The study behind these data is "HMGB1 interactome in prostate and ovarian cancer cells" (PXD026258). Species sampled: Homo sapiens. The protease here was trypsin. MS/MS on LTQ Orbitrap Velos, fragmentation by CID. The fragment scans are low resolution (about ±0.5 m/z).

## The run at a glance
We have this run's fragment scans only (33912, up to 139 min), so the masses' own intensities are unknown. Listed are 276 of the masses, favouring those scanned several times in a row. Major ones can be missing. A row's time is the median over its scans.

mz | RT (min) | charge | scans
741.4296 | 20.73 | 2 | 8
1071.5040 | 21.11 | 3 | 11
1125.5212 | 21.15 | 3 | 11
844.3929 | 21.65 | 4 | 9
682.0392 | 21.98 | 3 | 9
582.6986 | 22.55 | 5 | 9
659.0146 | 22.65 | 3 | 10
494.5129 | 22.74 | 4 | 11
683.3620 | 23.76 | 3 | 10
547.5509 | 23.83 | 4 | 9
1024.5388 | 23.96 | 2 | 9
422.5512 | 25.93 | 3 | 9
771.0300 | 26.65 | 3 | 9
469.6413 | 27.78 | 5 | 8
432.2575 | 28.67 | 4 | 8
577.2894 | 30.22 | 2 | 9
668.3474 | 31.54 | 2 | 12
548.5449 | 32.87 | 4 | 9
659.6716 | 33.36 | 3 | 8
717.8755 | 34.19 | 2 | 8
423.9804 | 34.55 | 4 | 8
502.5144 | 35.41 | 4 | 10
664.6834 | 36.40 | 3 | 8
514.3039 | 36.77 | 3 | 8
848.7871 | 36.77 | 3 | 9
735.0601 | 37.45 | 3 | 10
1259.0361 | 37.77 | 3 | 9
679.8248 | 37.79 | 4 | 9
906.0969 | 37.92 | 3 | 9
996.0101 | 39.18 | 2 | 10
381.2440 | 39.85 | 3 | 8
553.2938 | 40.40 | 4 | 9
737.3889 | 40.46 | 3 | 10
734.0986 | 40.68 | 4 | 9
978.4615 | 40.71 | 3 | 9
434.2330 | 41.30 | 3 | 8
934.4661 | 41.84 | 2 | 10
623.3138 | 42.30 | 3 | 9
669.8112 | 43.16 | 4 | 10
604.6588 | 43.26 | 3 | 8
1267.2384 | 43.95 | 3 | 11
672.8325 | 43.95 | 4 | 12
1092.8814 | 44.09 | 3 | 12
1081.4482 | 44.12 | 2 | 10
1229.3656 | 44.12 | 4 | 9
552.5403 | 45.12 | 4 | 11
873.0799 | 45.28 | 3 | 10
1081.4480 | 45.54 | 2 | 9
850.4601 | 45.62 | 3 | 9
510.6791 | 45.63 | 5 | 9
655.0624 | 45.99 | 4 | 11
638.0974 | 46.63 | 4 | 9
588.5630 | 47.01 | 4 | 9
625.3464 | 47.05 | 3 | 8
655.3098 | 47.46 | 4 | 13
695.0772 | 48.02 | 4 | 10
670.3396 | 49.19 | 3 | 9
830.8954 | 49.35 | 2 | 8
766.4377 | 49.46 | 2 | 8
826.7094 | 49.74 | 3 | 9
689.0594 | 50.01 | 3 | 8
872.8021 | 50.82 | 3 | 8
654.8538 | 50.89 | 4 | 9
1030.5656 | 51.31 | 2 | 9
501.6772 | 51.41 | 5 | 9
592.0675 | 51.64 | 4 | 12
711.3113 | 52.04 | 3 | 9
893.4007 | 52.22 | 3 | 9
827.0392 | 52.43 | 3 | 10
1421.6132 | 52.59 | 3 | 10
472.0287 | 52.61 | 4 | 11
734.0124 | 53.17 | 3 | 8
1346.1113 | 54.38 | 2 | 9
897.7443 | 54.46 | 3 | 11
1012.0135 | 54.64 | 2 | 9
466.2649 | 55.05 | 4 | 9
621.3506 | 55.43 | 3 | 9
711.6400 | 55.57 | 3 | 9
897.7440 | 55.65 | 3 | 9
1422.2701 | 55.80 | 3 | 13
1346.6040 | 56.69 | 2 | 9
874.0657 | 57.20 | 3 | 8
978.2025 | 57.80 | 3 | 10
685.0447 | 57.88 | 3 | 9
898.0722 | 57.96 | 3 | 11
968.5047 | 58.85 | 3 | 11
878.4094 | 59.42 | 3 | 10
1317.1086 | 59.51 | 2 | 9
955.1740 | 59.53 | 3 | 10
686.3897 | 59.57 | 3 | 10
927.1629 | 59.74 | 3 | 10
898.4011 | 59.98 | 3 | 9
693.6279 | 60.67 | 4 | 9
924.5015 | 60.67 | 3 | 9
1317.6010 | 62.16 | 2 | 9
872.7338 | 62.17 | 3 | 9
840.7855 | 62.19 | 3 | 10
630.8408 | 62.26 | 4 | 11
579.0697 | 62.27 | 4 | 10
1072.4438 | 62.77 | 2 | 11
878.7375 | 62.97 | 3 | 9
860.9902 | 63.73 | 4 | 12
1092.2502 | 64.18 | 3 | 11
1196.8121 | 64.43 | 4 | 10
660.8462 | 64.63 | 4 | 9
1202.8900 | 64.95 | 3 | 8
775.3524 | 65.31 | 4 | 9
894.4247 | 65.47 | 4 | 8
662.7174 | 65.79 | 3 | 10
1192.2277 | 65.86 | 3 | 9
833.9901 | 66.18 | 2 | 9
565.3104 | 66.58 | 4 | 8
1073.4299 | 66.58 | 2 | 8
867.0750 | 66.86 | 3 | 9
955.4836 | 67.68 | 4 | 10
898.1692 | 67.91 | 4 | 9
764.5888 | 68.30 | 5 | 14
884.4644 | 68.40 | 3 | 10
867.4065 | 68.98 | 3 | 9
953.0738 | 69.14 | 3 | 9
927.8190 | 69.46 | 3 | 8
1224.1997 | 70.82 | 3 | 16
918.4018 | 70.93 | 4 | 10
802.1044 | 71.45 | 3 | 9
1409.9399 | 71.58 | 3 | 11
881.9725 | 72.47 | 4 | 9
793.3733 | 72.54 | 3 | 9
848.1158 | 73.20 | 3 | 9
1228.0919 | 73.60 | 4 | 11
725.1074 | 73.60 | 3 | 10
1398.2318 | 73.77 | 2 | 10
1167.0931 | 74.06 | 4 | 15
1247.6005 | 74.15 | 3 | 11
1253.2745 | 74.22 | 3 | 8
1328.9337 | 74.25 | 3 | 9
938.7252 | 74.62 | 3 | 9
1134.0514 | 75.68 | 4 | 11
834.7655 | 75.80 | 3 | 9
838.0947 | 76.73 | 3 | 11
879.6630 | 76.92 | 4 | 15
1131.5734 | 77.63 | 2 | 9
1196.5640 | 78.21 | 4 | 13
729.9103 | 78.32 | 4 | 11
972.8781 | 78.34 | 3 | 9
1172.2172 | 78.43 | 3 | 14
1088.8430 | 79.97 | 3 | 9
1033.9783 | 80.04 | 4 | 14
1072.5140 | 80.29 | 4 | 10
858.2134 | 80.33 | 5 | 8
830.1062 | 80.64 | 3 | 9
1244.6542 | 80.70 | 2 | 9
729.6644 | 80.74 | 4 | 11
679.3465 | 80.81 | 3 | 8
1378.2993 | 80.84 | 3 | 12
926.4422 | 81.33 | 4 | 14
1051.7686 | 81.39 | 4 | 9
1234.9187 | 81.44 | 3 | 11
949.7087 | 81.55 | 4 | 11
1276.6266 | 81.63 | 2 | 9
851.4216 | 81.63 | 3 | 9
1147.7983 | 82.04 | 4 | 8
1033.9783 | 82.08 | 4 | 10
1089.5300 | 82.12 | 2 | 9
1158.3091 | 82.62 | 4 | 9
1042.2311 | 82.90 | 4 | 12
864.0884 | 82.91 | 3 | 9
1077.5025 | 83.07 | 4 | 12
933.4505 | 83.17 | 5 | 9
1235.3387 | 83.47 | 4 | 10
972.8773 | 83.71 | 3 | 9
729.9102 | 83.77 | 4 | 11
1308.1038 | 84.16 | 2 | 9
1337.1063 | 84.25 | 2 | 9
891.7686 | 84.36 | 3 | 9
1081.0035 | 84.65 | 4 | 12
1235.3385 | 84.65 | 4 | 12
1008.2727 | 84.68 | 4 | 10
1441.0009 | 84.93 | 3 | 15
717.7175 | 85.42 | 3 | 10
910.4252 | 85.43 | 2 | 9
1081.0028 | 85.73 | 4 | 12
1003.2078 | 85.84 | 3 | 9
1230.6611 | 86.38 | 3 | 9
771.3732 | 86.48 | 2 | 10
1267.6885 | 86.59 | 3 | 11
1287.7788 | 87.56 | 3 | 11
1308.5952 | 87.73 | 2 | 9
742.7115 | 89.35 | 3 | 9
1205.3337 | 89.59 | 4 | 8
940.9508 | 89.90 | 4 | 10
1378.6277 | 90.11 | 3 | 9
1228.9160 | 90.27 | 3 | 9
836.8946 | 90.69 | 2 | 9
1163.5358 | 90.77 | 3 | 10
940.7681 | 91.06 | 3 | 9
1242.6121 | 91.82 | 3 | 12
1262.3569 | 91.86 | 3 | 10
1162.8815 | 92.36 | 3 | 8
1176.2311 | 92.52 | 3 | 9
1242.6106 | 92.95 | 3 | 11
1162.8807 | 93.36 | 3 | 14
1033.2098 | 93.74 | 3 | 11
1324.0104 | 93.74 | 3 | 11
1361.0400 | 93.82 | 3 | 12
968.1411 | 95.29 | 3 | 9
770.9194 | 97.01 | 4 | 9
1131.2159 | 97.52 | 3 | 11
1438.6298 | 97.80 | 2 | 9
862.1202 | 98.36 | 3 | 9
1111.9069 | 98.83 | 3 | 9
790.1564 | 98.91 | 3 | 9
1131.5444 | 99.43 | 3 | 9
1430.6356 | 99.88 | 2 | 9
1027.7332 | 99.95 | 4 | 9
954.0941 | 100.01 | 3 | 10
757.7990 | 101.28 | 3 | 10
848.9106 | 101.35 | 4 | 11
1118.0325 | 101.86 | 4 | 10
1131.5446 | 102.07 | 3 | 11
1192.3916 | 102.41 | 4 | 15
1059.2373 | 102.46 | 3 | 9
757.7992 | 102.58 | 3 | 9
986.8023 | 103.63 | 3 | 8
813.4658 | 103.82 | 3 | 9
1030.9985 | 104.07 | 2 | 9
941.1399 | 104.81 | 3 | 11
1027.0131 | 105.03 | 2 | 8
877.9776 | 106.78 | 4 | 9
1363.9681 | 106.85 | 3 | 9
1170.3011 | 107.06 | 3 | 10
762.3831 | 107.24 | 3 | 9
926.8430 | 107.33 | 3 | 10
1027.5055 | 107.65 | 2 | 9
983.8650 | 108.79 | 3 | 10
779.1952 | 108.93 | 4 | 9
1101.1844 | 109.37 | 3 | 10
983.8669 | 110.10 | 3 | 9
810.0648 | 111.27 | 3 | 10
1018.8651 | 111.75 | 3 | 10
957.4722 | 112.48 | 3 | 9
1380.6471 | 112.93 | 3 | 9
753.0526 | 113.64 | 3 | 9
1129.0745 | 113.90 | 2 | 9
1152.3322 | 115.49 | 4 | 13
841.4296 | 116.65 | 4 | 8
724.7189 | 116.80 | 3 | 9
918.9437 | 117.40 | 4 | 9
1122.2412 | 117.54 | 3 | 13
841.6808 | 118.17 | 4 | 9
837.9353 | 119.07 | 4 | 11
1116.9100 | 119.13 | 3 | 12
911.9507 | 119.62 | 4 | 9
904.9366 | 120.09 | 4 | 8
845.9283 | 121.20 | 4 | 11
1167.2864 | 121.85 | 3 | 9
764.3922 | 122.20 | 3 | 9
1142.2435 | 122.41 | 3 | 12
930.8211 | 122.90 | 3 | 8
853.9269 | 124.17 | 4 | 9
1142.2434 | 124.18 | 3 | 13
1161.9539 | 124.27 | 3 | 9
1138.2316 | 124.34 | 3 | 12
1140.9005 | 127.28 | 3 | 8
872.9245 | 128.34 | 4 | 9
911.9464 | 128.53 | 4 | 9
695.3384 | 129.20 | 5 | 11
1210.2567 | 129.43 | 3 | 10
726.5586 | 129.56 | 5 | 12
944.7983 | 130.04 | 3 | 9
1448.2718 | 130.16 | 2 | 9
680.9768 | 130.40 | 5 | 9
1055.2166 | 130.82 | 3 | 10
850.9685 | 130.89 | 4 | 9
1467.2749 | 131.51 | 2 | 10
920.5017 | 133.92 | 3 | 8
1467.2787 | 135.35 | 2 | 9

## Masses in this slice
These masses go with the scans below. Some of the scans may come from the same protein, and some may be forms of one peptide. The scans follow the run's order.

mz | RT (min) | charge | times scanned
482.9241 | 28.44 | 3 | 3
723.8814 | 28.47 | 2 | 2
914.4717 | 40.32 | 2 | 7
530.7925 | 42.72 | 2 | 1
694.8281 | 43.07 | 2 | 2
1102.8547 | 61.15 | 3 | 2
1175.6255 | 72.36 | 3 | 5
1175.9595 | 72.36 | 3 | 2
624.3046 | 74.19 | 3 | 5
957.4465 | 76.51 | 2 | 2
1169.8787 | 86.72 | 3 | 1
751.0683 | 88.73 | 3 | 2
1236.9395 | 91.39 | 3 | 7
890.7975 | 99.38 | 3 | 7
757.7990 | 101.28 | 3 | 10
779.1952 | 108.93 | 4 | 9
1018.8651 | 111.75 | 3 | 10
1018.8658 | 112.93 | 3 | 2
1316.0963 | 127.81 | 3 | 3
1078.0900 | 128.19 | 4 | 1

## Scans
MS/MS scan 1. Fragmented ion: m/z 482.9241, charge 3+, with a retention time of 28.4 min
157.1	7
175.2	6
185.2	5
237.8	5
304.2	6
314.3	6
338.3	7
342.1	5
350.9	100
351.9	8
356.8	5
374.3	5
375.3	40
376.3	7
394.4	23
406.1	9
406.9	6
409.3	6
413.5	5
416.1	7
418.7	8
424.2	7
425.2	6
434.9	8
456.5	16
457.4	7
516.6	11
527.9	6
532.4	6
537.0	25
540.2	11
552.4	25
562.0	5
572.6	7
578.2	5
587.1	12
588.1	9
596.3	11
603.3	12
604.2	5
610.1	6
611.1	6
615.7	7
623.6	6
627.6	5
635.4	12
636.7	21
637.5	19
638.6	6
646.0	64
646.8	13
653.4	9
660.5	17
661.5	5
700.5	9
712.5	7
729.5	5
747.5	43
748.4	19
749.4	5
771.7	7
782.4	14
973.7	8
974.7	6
What it could be:
- GVVKFESPEVAER: 99%
Protein: Heterogeneous nuclear ribonucleoprotein M (HNRNPM, P52272)
Marked peaks:
175.2: y1
304.2: y2
375.3: y3
237.8: y4^2
603.3: y5
700.5: y6
350.9: y6^2
394.4: y7^2
532.4: y9^2
596.3: y10^2
646.0: y11^2
660.5: b6
747.5: b7
374.3: b7^2
973.7: b9
537.0: b10^2
729.5: b7-18
376.3: y3+i
604.2: y5+i
661.5: b6+i
748.4: b7+i
974.7: b9+i

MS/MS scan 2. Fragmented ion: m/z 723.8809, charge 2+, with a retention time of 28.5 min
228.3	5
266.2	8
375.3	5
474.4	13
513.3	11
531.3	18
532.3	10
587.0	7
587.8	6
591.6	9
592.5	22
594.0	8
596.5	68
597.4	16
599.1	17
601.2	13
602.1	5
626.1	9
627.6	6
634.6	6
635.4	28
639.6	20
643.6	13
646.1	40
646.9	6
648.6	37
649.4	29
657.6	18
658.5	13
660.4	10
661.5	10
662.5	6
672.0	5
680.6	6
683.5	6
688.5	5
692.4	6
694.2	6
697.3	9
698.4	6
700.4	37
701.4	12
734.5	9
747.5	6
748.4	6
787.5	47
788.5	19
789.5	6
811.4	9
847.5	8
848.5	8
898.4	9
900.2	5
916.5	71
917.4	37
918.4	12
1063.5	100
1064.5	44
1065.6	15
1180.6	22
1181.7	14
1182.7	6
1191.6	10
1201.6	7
The same neutral mass as scan 1, in a different charge state and at about the same time. Shared peaks include scan 1's b6, b7, y3, y6, y10^2 and y11^2.
What it could be:
- GVVKFESPEVAER: 99%
Protein: Heterogeneous nuclear ribonucleoprotein M (HNRNPM, P52272)
Marked peaks:
375.3: y3
474.4: y4
700.4: y6
787.5: y7
916.5: y8
1063.5: y9
1191.6: y10
596.5: y10^2
646.1: y11^2
531.3: b5
660.4: b6
747.5: b7
683.5: y6-17
513.3: b5-18
228.3: a3
701.4: y6+i
788.5: y7+i
917.4: y8+i
1064.5: y9+i

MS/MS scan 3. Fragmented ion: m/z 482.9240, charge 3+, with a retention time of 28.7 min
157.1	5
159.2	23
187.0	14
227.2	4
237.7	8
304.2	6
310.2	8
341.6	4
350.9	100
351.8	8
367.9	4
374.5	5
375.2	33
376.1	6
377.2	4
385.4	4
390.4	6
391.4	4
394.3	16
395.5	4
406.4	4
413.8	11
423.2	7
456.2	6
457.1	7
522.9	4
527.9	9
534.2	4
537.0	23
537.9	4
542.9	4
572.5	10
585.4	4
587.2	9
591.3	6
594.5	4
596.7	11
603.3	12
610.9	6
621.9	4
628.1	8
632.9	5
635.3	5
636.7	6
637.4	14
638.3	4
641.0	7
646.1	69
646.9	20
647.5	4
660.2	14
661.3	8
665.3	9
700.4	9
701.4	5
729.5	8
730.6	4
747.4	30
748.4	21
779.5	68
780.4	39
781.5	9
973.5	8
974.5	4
The same precursor as scan 1 and at about the same time. Shared peaks include that scan's y2, y3, y5, y6, y6^2, y7^2, y10^2 and y11^2.
What it could be:
- GVVKFESPEVAER: 99%
Protein: Heterogeneous nuclear ribonucleoprotein M (HNRNPM, P52272)
Marked peaks:
304.2: y2
375.2: y3
603.3: y5
700.4: y6
350.9: y6^2
394.3: y7^2
596.7: y10^2
646.1: y11^2
747.4: b7
973.5: b9
537.0: b10^2
572.5: b11^2
413.8: b8-18^2
527.9: b10-18^2
376.1: y3+i
701.4: y6+i
974.5: b9+i

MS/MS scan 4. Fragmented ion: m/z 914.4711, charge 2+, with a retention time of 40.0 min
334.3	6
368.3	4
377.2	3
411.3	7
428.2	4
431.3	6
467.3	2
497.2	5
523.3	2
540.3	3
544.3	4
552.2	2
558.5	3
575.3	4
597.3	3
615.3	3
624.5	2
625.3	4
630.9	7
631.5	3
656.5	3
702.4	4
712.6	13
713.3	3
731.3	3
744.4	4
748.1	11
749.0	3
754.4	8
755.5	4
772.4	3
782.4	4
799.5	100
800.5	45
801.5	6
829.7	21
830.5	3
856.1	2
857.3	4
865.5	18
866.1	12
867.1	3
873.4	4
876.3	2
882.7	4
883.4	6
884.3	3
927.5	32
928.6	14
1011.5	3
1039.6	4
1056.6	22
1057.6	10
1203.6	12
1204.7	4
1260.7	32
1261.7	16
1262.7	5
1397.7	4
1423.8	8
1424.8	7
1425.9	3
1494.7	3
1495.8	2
What it could be:
- GIYAYGFEKPSAIQQR: 99%
Protein: Eukaryotic initiation factor 4A-III (EIF4A3, P38919) (or a close relative)
Marked peaks:
431.3: y3
544.3: y4
615.3: y5
702.4: y6
799.5: y7
927.5: y8
1056.6: y9
1203.6: y10
1260.7: y11
630.9: y11^2
1423.8: y12
712.6: y12^2
1494.7: y13
748.1: y13^2
829.7: y14^2
334.3: b3
625.3: b6
772.4: b7
1397.7: b13
782.4: y7-17
1039.6: y9-17
754.4: b7-18
883.4: b8-18
1011.5: b9-18
377.2: a4
540.3: a5
744.4: a7
873.4: a8
755.5: b7-18+i
800.5: y7+i
884.3: b8-18+i
928.6: y8+i
1057.6: y9+i
1204.7: y10+i
1261.7: y11+i
1424.8: y12+i
1495.8: y13+i

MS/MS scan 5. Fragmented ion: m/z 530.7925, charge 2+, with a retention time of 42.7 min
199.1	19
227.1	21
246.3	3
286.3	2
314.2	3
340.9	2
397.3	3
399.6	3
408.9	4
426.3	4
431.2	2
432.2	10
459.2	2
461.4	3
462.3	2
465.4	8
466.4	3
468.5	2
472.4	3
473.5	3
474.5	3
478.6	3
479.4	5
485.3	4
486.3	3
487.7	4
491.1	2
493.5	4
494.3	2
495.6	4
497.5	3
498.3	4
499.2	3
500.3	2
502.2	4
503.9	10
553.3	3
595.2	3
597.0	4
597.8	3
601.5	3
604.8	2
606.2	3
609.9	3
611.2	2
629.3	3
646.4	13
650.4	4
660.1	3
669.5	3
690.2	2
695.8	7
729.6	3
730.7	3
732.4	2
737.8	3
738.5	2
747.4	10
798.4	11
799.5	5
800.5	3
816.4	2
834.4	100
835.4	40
What it could be:
- LISTDVWAR: 99%
Protein: Eukaryotic initiation factor 4A-III (EIF4A3, P38919)
Marked peaks:
432.2: y3
646.4: y5
747.4: y6
834.4: y7
227.1: b2
314.2: b3
816.4: y7-18
798.4: b7-17
199.1: a2
799.5: b7-17+i
835.4: y7+i

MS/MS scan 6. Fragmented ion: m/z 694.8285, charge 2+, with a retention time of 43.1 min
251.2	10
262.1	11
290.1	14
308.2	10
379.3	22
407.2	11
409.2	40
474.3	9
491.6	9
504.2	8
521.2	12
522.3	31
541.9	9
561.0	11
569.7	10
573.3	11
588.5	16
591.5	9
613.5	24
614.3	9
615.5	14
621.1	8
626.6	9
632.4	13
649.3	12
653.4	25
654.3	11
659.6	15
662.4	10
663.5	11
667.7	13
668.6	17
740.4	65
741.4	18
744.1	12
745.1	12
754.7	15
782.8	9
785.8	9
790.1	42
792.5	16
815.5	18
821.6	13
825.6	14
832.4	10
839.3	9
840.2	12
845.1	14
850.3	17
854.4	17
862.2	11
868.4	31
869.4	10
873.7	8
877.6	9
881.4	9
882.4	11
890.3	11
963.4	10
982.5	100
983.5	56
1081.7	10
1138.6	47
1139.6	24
What it could be:
- YSGVNQSMLFDK: 99%
Protein: ATPase family AAA domain-containing protein 2 (ATAD2, Q6PL18)
Marked peaks:
262.1: y2
409.2: y3
522.3: y4
653.4: y5
740.4: y6
868.4: y7
982.5: y8
1081.7: y9
1138.6: y10
613.5: y11^2
251.2: b2
308.2: b3
407.2: b4
521.2: b5
649.3: b6
290.1: b3-18
504.2: b5-17
850.3: b8-17
963.4: b9-17
379.3: a4
654.3: y5+i
741.4: y6+i
869.4: y7+i
983.5: y8+i
1139.6: y10+i

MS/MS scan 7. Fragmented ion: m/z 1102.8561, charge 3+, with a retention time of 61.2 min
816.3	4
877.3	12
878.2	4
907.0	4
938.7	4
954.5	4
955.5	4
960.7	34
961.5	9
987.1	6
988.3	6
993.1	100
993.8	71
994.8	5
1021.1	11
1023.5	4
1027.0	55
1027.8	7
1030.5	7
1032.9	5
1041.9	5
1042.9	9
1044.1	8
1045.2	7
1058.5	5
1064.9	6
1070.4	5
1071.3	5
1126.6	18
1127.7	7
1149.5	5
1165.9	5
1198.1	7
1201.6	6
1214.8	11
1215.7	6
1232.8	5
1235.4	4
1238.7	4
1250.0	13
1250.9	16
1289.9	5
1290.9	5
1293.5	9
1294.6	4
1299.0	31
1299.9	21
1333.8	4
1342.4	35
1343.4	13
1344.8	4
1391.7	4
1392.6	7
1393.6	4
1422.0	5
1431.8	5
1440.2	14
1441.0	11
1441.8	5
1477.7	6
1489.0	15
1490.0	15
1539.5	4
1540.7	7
What it could be:
- TQTPPVSPAPQPTEERLPSS[+79.9663]PVYEDAASFK: 80%
- TQTPPVSPAPQPTEERLPS[+79.9663]SPVYEDAASFK: 10%
- TQTPPVSPAPQPTEERLPSSPVY[+79.9663]EDAASFK: 5%
The site of the modification is ambiguous.
Protein: Src substrate cortactin (CTTN, Q14247)
Marked peaks, taking the likeliest candidate:
1126.6: y10
1293.5: y11
1477.7: y13
1214.8: y21^2
1250.0: y22^2
1299.0: y23^2
1342.4: y24^2
1440.2: y26^2
960.7: y26^3
1489.0: y27^2
993.1: y27^3
1201.6: b12
1127.7: y10+i
1294.6: y11+i

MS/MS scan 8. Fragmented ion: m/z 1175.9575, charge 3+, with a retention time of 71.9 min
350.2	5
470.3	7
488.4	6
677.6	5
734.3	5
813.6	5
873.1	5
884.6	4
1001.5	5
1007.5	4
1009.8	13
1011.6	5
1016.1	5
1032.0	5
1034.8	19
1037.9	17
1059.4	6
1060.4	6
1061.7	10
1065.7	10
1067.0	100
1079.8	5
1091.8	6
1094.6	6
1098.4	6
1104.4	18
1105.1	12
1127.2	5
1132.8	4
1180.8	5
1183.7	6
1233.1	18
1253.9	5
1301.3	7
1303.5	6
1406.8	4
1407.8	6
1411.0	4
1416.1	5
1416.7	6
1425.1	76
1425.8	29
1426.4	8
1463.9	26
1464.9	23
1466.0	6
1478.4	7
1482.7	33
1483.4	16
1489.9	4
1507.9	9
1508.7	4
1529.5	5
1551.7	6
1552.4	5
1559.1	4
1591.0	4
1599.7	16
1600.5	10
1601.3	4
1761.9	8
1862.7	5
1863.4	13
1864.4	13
What it could be: none found

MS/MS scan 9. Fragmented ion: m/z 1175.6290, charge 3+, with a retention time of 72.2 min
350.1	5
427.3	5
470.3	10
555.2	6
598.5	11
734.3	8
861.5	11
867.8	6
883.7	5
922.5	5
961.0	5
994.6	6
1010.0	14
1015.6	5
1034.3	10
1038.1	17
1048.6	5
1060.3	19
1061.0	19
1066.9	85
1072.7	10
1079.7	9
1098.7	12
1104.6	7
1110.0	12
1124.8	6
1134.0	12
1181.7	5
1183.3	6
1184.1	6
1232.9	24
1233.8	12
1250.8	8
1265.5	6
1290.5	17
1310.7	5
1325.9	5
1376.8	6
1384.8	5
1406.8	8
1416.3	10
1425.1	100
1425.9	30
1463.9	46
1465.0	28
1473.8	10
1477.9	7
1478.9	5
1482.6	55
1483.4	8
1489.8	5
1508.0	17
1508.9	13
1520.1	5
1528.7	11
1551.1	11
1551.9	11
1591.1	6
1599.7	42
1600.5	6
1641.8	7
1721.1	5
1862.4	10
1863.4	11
What it could be:
- TLLPHDPTADVFVTPAEEKPIEIQWVKPEPK: 99%
Protein: Ribosome biogenesis protein BRX1 homolog (BRIX1, Q8TDN6)
Marked peaks:
470.3: y4
598.5: y5
883.7: y7
1124.8: y9
1463.9: y12
1721.1: y14
961.0: y16^2
1010.0: y17^2
1060.3: y18^2
1110.0: y19^2
1183.3: y20^2
1232.9: y21^2
1290.5: y22^2
1325.9: y23^2
1425.1: y25^2
1482.6: y26^2
1551.1: y27^2
1034.3: y27^3
1599.7: y28^2
1066.9: y28^3
1104.6: y29^3
1406.8: b13
1508.0: b14
1528.7: b27^2
1641.8: b29^2
994.6: y8-17
1489.8: b14-18
1473.8: y26-18^2 or y26-17^2
1465.0: y12+i
1508.9: b14+i

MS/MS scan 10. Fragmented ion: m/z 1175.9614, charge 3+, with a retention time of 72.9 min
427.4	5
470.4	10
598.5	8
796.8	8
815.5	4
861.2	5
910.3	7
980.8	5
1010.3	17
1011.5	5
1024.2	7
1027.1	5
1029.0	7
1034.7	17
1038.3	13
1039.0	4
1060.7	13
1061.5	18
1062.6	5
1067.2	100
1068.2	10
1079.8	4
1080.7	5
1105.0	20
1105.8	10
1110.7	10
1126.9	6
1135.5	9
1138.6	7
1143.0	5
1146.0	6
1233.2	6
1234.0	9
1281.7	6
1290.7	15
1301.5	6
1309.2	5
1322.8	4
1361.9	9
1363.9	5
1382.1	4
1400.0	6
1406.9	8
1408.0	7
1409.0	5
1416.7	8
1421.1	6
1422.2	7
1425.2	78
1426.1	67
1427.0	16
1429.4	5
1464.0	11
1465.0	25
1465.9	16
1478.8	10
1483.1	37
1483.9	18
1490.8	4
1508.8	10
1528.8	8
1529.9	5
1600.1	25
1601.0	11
Against scan 9, this peptide measures about 1.00 Da heavier. Recurring here: that scan's y18^2, y21^2, y22^2, y25^2, y27^3, y28^2, y28^3 and y29^3.
What it could be:
- TLLPHDPTADVFVTPAEEKPIEIQ[+0.9840]WVKPEPK: 50%
Protein: Ribosome biogenesis protein BRX1 homolog (BRIX1, Q8TDN6), if the peptide is right
Marked peaks:
470.4: y4
598.5: y5
1010.3: y17^2
1060.7: y18^2
1233.2: y21^2
1290.7: y22^2
1425.2: y25^2
1483.1: y26^2
1034.7: y27^3
1600.1: y28^2
1067.2: y28^3
1105.0: y29^3
1061.5: b10
1406.9: b13
1465.0: y12 or b26^2
1062.6: b10+i
1408.0: b13+i

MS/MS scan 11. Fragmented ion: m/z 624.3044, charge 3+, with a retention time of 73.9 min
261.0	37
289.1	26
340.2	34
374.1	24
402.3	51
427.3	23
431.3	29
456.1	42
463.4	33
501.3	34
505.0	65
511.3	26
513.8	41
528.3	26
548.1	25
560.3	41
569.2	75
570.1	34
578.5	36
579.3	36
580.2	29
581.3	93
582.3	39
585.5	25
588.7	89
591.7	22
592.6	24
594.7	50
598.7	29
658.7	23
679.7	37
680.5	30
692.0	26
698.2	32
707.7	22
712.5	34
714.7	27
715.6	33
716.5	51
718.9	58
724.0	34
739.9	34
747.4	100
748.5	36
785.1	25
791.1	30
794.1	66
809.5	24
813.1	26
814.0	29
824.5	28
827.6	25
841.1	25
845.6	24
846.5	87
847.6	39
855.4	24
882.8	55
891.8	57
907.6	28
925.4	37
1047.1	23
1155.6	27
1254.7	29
What it could be:
- [-17.0265]-QTIAGDFEYFLNLNSR: 90%
Protein: Cullin-3 (CUL3, Q13618)
Marked peaks:
716.5: y6
513.8: y8^2
569.2: b6
505.0: b9^2
692.0: b12^2
585.5: y5-18
578.5: y9^2 or b10^2
845.6: b8 or y7-18
1155.6: y9 or b10
570.1: b6+i

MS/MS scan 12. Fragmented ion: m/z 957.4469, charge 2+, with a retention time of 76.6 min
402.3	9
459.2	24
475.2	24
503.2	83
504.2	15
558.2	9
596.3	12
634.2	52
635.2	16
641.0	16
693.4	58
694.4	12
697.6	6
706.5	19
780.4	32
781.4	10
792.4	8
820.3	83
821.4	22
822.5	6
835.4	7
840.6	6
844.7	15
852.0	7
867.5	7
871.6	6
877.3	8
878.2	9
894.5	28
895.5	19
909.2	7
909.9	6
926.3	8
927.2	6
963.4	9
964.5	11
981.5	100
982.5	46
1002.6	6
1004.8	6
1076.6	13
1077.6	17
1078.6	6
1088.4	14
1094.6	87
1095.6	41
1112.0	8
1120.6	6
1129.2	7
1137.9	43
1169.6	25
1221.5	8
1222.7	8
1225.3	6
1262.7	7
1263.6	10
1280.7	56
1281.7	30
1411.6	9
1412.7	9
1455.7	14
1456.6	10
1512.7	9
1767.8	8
What it could be:
- [-17.0265]-QDLYMWLSNSPHGPSAK: 99%
Protein: Ribosome biogenesis protein BRX1 homolog (BRIX1, Q8TDN6)
Marked peaks:
402.3: y4
459.2: y5
596.3: y6
693.4: y7
780.4: y8
894.5: y9
981.5: y10
1094.6: y11
1280.7: y12
641.0: y12^2
1411.6: y13
706.5: y13^2
844.7: y15^2
503.2: b4
634.2: b5
820.3: b6
1221.5: b10
1455.7: b12
1512.7: b13
1767.8: b16
877.3: y9-17
963.4: y10-18
964.5: y10-17
1076.6: y11-18
1077.6: y11-17
1262.7: y12-18
1263.6: y12-17
835.4: y15-18^2
475.2: a4
792.4: a6
504.2: b4+i
635.2: b5+i
694.4: y7+i
781.4: y8+i
821.4: b6+i
895.5: y9+i
982.5: y10+i
1078.6: y11-17+i
1095.6: y11+i
1281.7: y12+i
1412.7: y13+i
1456.6: b12+i

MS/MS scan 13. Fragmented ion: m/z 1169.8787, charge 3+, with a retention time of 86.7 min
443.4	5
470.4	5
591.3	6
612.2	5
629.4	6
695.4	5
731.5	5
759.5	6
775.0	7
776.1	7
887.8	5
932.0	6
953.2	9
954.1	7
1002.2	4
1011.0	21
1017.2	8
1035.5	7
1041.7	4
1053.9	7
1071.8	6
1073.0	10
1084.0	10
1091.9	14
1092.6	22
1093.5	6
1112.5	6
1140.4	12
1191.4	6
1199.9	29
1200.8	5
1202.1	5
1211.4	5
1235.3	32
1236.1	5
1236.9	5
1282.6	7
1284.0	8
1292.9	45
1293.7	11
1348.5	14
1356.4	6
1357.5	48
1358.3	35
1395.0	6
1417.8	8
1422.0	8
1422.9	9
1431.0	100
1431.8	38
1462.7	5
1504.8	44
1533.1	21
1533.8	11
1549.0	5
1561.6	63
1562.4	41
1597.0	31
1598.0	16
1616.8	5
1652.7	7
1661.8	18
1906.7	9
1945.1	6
What it could be:
- GQEAGGFFEDASQYDEN[+0.9840]LSFQDMNLSRPLLK: 25%
- GQEAGGFFEDASQYDENLSFQDMNLSRPLLK with an M+1 precursor: 25%
- GQEAGGFFEDASQYDENLSFQDMN[+0.9840]LSRPLLK: 20%
- GQEAGGFFEDASQYDENLSFQ[+0.9840]DMNLSRPLLK: 10%
Protein: Probable ATP-dependent RNA helicase DDX27 (DDX27, Q96GQ7)
Marked peaks, taking the likeliest candidate:
470.4: y4
1071.8: y9
731.5: y12^2
1549.0: y13
775.0: y13^2
1011.0: y17^2
1092.6: y18^2
1199.9: y20^2
1235.3: y21^2
1292.9: y22^2
1357.5: y23^2
1431.0: y24^2
1504.8: y25^2
1533.1: y26^2
1561.6: y27^2
1041.7: y27^3
1597.0: y28^2
443.4: b5
695.4: y6-18
1002.2: y17-18^2
1348.5: y23-18^2
1652.7: y29-18^2
629.4: b7-18
1084.0: y18-17^2 or y18-18^2
1661.8: y14 or y29^2

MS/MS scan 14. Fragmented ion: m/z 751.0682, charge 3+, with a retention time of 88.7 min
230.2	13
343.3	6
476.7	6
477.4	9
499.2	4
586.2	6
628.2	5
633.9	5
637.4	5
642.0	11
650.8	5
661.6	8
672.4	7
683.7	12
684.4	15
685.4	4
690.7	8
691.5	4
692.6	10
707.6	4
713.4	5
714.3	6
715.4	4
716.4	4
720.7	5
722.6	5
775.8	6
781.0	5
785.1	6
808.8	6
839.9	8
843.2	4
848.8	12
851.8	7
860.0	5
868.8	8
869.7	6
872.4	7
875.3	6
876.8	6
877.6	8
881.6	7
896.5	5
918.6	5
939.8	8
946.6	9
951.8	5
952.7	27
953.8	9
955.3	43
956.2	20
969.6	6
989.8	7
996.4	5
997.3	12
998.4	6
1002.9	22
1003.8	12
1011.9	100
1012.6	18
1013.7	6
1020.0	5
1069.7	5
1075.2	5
What it could be:
- NDEELNKLLGGVTIAQGGVLPN: 99%
Protein: Histone H2AX (H2AX, P16104) (or a close relative)
Marked peaks:
343.3: y3
684.4: y7
969.6: y10
1069.7: b9
642.0: b12^2
692.6: b13^2
848.8: b16^2
955.3: b19^2
952.7: y10-17
683.7: b13-18^2
230.2: y2 or b2
839.9: b16-18^2 or b16-17^2
1011.9: y20^2 or b20^2
685.4: y7+i
953.8: y10-17+i

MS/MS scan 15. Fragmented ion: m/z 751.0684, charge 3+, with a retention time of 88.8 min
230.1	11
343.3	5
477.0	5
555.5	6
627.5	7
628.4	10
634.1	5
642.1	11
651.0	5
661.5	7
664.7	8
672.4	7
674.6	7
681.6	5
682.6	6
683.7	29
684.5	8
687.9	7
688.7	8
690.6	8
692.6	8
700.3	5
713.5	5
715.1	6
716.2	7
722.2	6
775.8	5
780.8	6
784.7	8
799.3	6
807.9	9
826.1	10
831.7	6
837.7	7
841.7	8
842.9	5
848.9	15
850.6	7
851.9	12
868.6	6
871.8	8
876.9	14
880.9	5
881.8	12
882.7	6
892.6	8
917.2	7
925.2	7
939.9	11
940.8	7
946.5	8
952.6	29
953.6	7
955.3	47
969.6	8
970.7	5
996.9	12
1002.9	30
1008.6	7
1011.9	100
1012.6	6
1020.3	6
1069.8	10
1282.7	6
Same precursor as scan 14 and at about the same time. Recurring here: that scan's b12^2, b13^2, b16^2, b19^2, y3 and y10.
What it could be:
- NDEELNKLLGGVTIAQGGVLPN: 99%
Protein: Histone H2AX (H2AX, P16104) (or a close relative)
Marked peaks:
343.3: y3
868.6: y9
969.6: y10
826.1: y17^2
1282.7: b12
642.1: b12^2
692.6: b13^2
784.7: b15^2
848.9: b16^2
876.9: b17^2
955.3: b19^2
850.6: y9-18
952.6: y10-17
683.7: b13-18^2
230.1: y2 or b2
1002.9: b20-18^2 or y20-18^2
1011.9: y20^2 or b20^2
953.6: y10-17+i
970.7: y10+i

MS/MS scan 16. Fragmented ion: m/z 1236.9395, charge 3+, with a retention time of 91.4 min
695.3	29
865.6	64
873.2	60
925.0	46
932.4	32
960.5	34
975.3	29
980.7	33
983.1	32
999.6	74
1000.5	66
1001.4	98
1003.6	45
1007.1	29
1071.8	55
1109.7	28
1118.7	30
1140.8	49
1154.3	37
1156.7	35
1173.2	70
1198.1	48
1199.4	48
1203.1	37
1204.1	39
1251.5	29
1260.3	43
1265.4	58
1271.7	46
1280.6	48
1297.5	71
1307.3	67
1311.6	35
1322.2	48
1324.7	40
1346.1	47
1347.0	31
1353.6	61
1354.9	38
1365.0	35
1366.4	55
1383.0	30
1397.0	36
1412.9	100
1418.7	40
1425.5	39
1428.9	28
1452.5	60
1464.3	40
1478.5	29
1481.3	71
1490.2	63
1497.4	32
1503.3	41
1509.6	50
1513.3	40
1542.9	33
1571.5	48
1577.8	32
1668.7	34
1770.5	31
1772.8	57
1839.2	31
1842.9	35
What it could be: none found

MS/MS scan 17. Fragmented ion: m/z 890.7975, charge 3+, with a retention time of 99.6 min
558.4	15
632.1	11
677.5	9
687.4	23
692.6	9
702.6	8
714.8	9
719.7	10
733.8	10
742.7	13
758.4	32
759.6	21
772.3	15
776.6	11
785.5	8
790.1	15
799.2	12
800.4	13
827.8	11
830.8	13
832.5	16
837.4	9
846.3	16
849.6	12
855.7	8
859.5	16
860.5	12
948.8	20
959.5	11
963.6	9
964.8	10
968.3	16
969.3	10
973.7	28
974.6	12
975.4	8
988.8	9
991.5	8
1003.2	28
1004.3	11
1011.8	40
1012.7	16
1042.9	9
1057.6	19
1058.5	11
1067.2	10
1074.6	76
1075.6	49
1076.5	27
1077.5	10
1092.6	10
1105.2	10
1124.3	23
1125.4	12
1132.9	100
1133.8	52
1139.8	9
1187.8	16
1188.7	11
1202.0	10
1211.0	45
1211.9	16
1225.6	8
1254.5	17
What it could be:
- YSGVNQSMLFDKLITNTAEAVLQK: 99%
Protein: ATPase family AAA domain-containing protein 2 (ATAD2, Q6PL18)
Marked peaks:
558.4: y5
687.4: y6
758.4: y7
859.5: y8
973.7: y9
1074.6: y10
1187.8: y11
846.3: y15^2
968.3: y17^2
1011.8: y18^2
1132.9: y20^2
1211.0: y22^2
742.7: b13^2
799.2: b14^2
849.6: b15^2
1092.6: b20^2
1225.6: b11-17
974.6: y9+i
1188.7: y11+i

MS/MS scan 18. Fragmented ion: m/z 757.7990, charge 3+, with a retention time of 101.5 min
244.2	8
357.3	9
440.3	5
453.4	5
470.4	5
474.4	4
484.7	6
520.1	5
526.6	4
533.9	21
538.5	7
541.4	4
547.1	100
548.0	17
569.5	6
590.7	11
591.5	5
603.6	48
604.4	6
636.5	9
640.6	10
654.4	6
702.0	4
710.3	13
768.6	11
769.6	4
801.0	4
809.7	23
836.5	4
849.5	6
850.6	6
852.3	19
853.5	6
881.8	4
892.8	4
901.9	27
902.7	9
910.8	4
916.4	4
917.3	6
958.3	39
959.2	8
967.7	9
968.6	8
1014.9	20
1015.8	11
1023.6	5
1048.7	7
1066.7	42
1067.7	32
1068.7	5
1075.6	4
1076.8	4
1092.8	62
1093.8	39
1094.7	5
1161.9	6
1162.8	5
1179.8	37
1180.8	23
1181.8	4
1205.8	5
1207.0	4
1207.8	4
What it could be:
- LLGGVTIAQGGVLPNIQAVLLPK: 99%
Protein: Histone H2AX (H2AX, P16104) (or a close relative)
Marked peaks:
244.2: y2
357.3: y3
470.4: y4
569.5: y5
640.6: y6
768.6: y7
881.8: y8
1092.8: y10
547.1: y10^2
1205.8: y11
603.6: y11^2
710.3: y14^2
809.7: y16^2
440.3: b5
541.4: b6
654.4: b7
967.7: b11
1066.7: b12
533.9: b12^2
1179.8: b13
590.7: b13^2
852.3: b18^2
901.9: b19^2
958.3: b20^2
1014.9: b21^2
453.4: y4-17
636.5: b7-18
836.5: b9-17
1048.7: b12-18
769.6: y7+i
1067.7: b12+i
1093.8: y10+i
1180.8: b13+i
1207.0: y11+i

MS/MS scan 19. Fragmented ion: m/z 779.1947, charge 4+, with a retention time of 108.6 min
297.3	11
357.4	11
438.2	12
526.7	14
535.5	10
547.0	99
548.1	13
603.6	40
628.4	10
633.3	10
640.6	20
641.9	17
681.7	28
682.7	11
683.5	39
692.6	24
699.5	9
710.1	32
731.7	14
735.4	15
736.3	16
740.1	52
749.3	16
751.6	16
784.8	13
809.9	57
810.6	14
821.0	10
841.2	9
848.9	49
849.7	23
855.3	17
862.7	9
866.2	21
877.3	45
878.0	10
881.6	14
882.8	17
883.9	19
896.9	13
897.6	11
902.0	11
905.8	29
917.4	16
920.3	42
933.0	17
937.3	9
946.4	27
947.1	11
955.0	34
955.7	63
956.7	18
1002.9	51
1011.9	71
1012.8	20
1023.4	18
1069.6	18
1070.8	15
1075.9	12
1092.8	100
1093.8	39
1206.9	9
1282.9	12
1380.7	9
Against scan 18, the neutral mass is about 842.37 Da heavier. Shared peaks include scan 18's y3, y6, y8, y10, y10^2, y11^2, y14^2 and y16^2. Shifted by that mass, divided by the ion's charge: scan 18's b5 to 1282.9 (b12 here), b12^2 to 955.0 (b19^2 here), b13^2 to 1011.9 (b20^2 here).
What it could be:
- NDEELNKLLGGVTIAQGGVLPNIQAVLLPK: 90%
Protein: Histone H2AX (H2AX, P16104) (or a close relative)
Marked peaks:
357.4: y3
640.6: y6
881.6: y8
1092.8: y10
547.0: y10^2
603.6: y11^2
681.7: y13^2
710.1: y14^2
809.9: y16^2
866.2: y17^2
1023.4: y21^2
1069.6: b9
535.5: b9^2
1282.9: b12
641.9: b12^2
692.6: b13^2
784.8: b15^2
848.9: b16^2
877.3: b17^2
905.8: b18^2
955.0: b19^2
1011.9: b20^2
751.6: y7-17
1070.8: b9+i
1093.8: y10+i

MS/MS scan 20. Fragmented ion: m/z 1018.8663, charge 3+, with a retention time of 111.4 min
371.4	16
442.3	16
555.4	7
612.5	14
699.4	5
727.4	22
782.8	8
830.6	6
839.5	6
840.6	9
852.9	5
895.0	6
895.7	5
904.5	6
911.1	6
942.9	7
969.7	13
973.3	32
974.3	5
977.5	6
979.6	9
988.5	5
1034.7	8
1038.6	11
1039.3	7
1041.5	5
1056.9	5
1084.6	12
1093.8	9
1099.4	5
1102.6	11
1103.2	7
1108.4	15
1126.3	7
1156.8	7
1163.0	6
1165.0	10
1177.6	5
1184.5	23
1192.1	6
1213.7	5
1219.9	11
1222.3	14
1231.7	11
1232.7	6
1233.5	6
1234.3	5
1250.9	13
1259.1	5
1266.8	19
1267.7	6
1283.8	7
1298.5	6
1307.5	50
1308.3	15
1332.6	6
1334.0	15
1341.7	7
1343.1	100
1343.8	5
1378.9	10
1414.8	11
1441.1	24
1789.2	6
What it could be:
- LLFDQAYQMRPSIIFFDEIDGLAPVR: 99%
Protein: ATPase family AAA domain-containing protein 2 (ATAD2, Q6PL18)
Marked peaks:
371.4: y3
442.3: y4
555.4: y5
612.5: y6
727.4: y7
840.6: y8
969.7: y9
1084.6: y10
1231.7: y11
1378.9: y12
895.0: y16^2
973.3: y17^2
1038.6: y18^2
1102.6: y19^2
1184.5: y20^2
1219.9: y21^2
1283.8: y22^2
1414.8: y24^2
979.6: b8
1266.8: b10
782.8: b13^2
1108.4: b18^2
1165.0: b19^2
1222.3: b20^2
1250.9: b21^2
1307.5: b22^2
1343.1: b23^2
1441.1: b25^2
1093.8: y19-18^2
1034.7: b17-18^2
1298.5: b22-18^2
1334.0: b23-18^2
1232.7: y11+i
1267.7: b10+i

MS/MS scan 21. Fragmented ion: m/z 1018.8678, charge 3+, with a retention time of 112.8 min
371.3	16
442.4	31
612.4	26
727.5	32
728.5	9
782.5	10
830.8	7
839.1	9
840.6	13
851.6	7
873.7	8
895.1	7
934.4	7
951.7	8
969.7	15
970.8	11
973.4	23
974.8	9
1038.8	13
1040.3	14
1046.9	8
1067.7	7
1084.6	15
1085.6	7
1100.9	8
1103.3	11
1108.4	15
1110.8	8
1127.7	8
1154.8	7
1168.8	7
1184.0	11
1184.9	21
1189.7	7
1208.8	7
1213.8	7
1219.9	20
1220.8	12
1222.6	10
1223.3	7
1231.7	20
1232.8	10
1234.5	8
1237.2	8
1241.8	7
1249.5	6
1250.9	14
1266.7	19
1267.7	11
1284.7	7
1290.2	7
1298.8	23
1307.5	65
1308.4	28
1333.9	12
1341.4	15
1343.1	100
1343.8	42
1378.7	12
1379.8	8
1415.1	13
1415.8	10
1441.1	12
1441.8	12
Same precursor as scan 20. The peaks in common include scan 20's y11, y12, y16^2, y17^2, y18^2, y20^2, y21^2 and y24^2.
What it could be:
- LLFDQAYQMRPSIIFFDEIDGLAPVR: 90%
Protein: ATPase family AAA domain-containing protein 2 (ATAD2, Q6PL18)
Marked peaks:
371.3: y3
442.4: y4
612.4: y6
727.5: y7
840.6: y8
969.7: y9
1084.6: y10
1231.7: y11
1378.7: y12
895.1: y16^2
973.4: y17^2
1038.8: y18^2
1184.0: y20^2
1219.9: y21^2
1341.4: y23^2
1415.1: y24^2
851.6: b7
1266.7: b10
782.5: b13^2
839.1: b14^2
1108.4: b18^2
1250.9: b21^2
1307.5: b22^2
1343.1: b23^2
1441.1: b25^2
1241.8: b21-18^2
1333.9: b23-18^2
728.5: y7+i
970.8: y9+i
1085.6: y10+i
1232.8: y11+i
1267.7: b10+i
1379.8: y12+i

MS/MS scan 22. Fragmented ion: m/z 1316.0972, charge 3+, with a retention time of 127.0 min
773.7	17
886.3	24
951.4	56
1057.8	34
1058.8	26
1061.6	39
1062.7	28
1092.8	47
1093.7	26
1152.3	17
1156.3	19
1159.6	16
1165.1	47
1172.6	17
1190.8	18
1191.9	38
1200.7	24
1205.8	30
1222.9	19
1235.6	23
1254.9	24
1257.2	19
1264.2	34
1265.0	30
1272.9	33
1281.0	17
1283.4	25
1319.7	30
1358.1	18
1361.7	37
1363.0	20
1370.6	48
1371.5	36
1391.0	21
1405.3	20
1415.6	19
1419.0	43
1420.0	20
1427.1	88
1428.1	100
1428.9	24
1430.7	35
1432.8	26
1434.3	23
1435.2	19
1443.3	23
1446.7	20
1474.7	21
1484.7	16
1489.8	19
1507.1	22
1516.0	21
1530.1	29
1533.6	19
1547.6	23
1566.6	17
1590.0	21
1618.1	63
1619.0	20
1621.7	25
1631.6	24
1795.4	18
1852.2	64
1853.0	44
What it could be:
- HLQLAIRNDEELN[+0.9840]KLLGGVTIAQGGVLPNIQAVLLPK: 40%
- HLQLAIRNDEELNKLLGGVTIAQ[+0.9840]GGVLPNIQAVLLPK: 15%
- HLQLAIRNDEELNKLLGGVTIAQGGVLPNIQAVLLPK with an M+1 precursor: 10%
Protein: Histone H2AX (H2AX, P16104) (or a close relative), if the peptide is right
Marked peaks, taking the likeliest candidate:
1092.8: y10
1205.8: y11
1361.7: y13
1618.1: y16
1443.3: y28^2
1061.6: b9
1190.8: b10
1319.7: b11
1432.8: b12
1165.1: b21^2
1428.1: b27^2
1533.6: b29^2
1590.0: b30^2
1795.4: b34^2
1852.2: b35^2
1172.6: b10-18
1156.3: b21-18^2
1200.7: b22^2 or y24^2
1419.0: y14 or b27-18^2
1062.7: b9+i
1093.7: y10+i
1619.0: y16+i

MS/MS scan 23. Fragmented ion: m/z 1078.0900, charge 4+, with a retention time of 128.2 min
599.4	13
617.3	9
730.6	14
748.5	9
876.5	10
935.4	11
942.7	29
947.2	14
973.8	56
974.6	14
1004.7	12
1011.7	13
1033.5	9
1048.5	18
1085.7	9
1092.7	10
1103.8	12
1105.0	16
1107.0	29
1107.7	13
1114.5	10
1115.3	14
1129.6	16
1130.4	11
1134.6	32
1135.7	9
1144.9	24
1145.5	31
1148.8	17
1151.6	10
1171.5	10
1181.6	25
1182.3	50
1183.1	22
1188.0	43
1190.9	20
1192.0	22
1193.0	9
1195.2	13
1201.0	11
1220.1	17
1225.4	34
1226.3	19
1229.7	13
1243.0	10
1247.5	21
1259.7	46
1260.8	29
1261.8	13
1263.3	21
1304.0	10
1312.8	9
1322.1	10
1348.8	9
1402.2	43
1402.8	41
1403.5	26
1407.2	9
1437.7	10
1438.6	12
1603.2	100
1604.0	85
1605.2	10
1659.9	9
What it could be:
- ATFTTLLQNIPSFAPVLLLATSDKPHSALPEEVQELFIR with an M+2 precursor: 75%
- ATFTTLLQNIPSFAPVLLLATSDKPHSALPEEVQ[+0.9840]ELFIR with an M+1 precursor: 10%
A deamidated peptide is hard to tell from a heavier isotope of the unmodified one.
Protein: ATPase family AAA domain-containing protein 2 (ATAD2, Q6PL18)
Marked peaks, taking the likeliest candidate:
1033.5: y8
1259.7: y10
947.2: y16^2
1004.7: y17^2
1190.9: y21^2
1247.5: y22^2
1304.0: y23^2
1402.2: y25^2
1437.7: y26^2
1603.2: y29^2
1144.9: y31^3
1225.4: y33^3
748.5: b7
876.5: b8
1103.8: b10
1145.5: y9-17
617.3: b6-18
1107.0: y30^3 or b21^2
1260.8: y10+i

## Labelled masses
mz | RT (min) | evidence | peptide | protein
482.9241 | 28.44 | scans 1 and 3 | GVVKFESPEVAER | HNRNPM
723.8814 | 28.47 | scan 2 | GVVKFESPEVAER | HNRNPM
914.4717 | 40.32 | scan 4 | GIYAYGFEKPSAIQQR | EIF4A3 (or a close relative)
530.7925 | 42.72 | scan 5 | LISTDVWAR | EIF4A3
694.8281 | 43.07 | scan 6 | YSGVNQSMLFDK | ATAD2
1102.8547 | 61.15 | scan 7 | TQTPPVSPAPQPTEERLPSS[+79.9663]PVYEDAASFK (site uncertain) | CTTN
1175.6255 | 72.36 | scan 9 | TLLPHDPTADVFVTPAEEKPIEIQWVKPEPK | BRIX1
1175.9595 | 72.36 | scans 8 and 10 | TLLPHDPTADVFVTPAEEKPIEIQ[+0.9840]WVKPEPK (uncertain) | BRIX1, if the peptide is right
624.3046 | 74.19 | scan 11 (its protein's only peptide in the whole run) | [-17.0265]-QTIAGDFEYFLNLNSR | CUL3 (rests on one peptide)
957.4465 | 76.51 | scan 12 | [-17.0265]-QDLYMWLSNSPHGPSAK | BRIX1
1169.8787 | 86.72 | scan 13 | GQEAGGFFEDASQYDEN[+0.9840]LSFQDMNLSRPLLK (modification uncertain) | DDX27
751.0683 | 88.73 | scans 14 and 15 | NDEELNKLLGGVTIAQGGVLPN | H2AX (or a close relative)
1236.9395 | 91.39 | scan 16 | not assigned | -
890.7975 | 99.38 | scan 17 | YSGVNQSMLFDKLITNTAEAVLQK | ATAD2
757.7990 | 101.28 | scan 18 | LLGGVTIAQGGVLPNIQAVLLPK | H2AX (or a close relative)
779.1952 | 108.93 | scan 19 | NDEELNKLLGGVTIAQGGVLPNIQAVLLPK | H2AX (or a close relative)
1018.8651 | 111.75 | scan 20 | LLFDQAYQMRPSIIFFDEIDGLAPVR | ATAD2
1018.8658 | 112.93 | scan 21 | LLFDQAYQMRPSIIFFDEIDGLAPVR | ATAD2
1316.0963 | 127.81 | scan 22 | HLQLAIRNDEELN[+0.9840]KLLGGVTIAQGGVLPNIQAVLLPK (only a guess) | H2AX (or a close relative), if the peptide is right
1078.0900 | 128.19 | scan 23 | ATFTTLLQNIPSFAPVLLLATSDKPHSALPEEVQELFIR with an M+2 precursor (uncertain) | ATAD2

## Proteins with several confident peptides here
- Scans 4 and 5: 2 peptides of Eukaryotic initiation factor 4A-III (EIF4A3, P38919). These scans cover residues 52-67 and 331-339 of its 411 residues. 1 of the peptides could also come from a close relative.
- Scans 6, 17, 20, 21 and 23: 4 peptides of ATPase family AAA domain-containing protein 2 (ATAD2, Q6PL18). These scans cover residues 164-187, 515-540 and 875-913 of its 1390 residues.
- Scans 9 and 12: 2 peptides of Ribosome biogenesis protein BRX1 homolog (BRIX1, Q8TDN6). These scans cover residues 124-140 and 296-326 of its 353 residues. Scan 10 may belong here too.
- Scans 14, 15, 18 and 19: 3 peptides of Histone H2AX (H2AX, P16104). These scans cover residues 90-119 of its 143 residues. Each could also come from a close relative. Scan 22 may belong here too.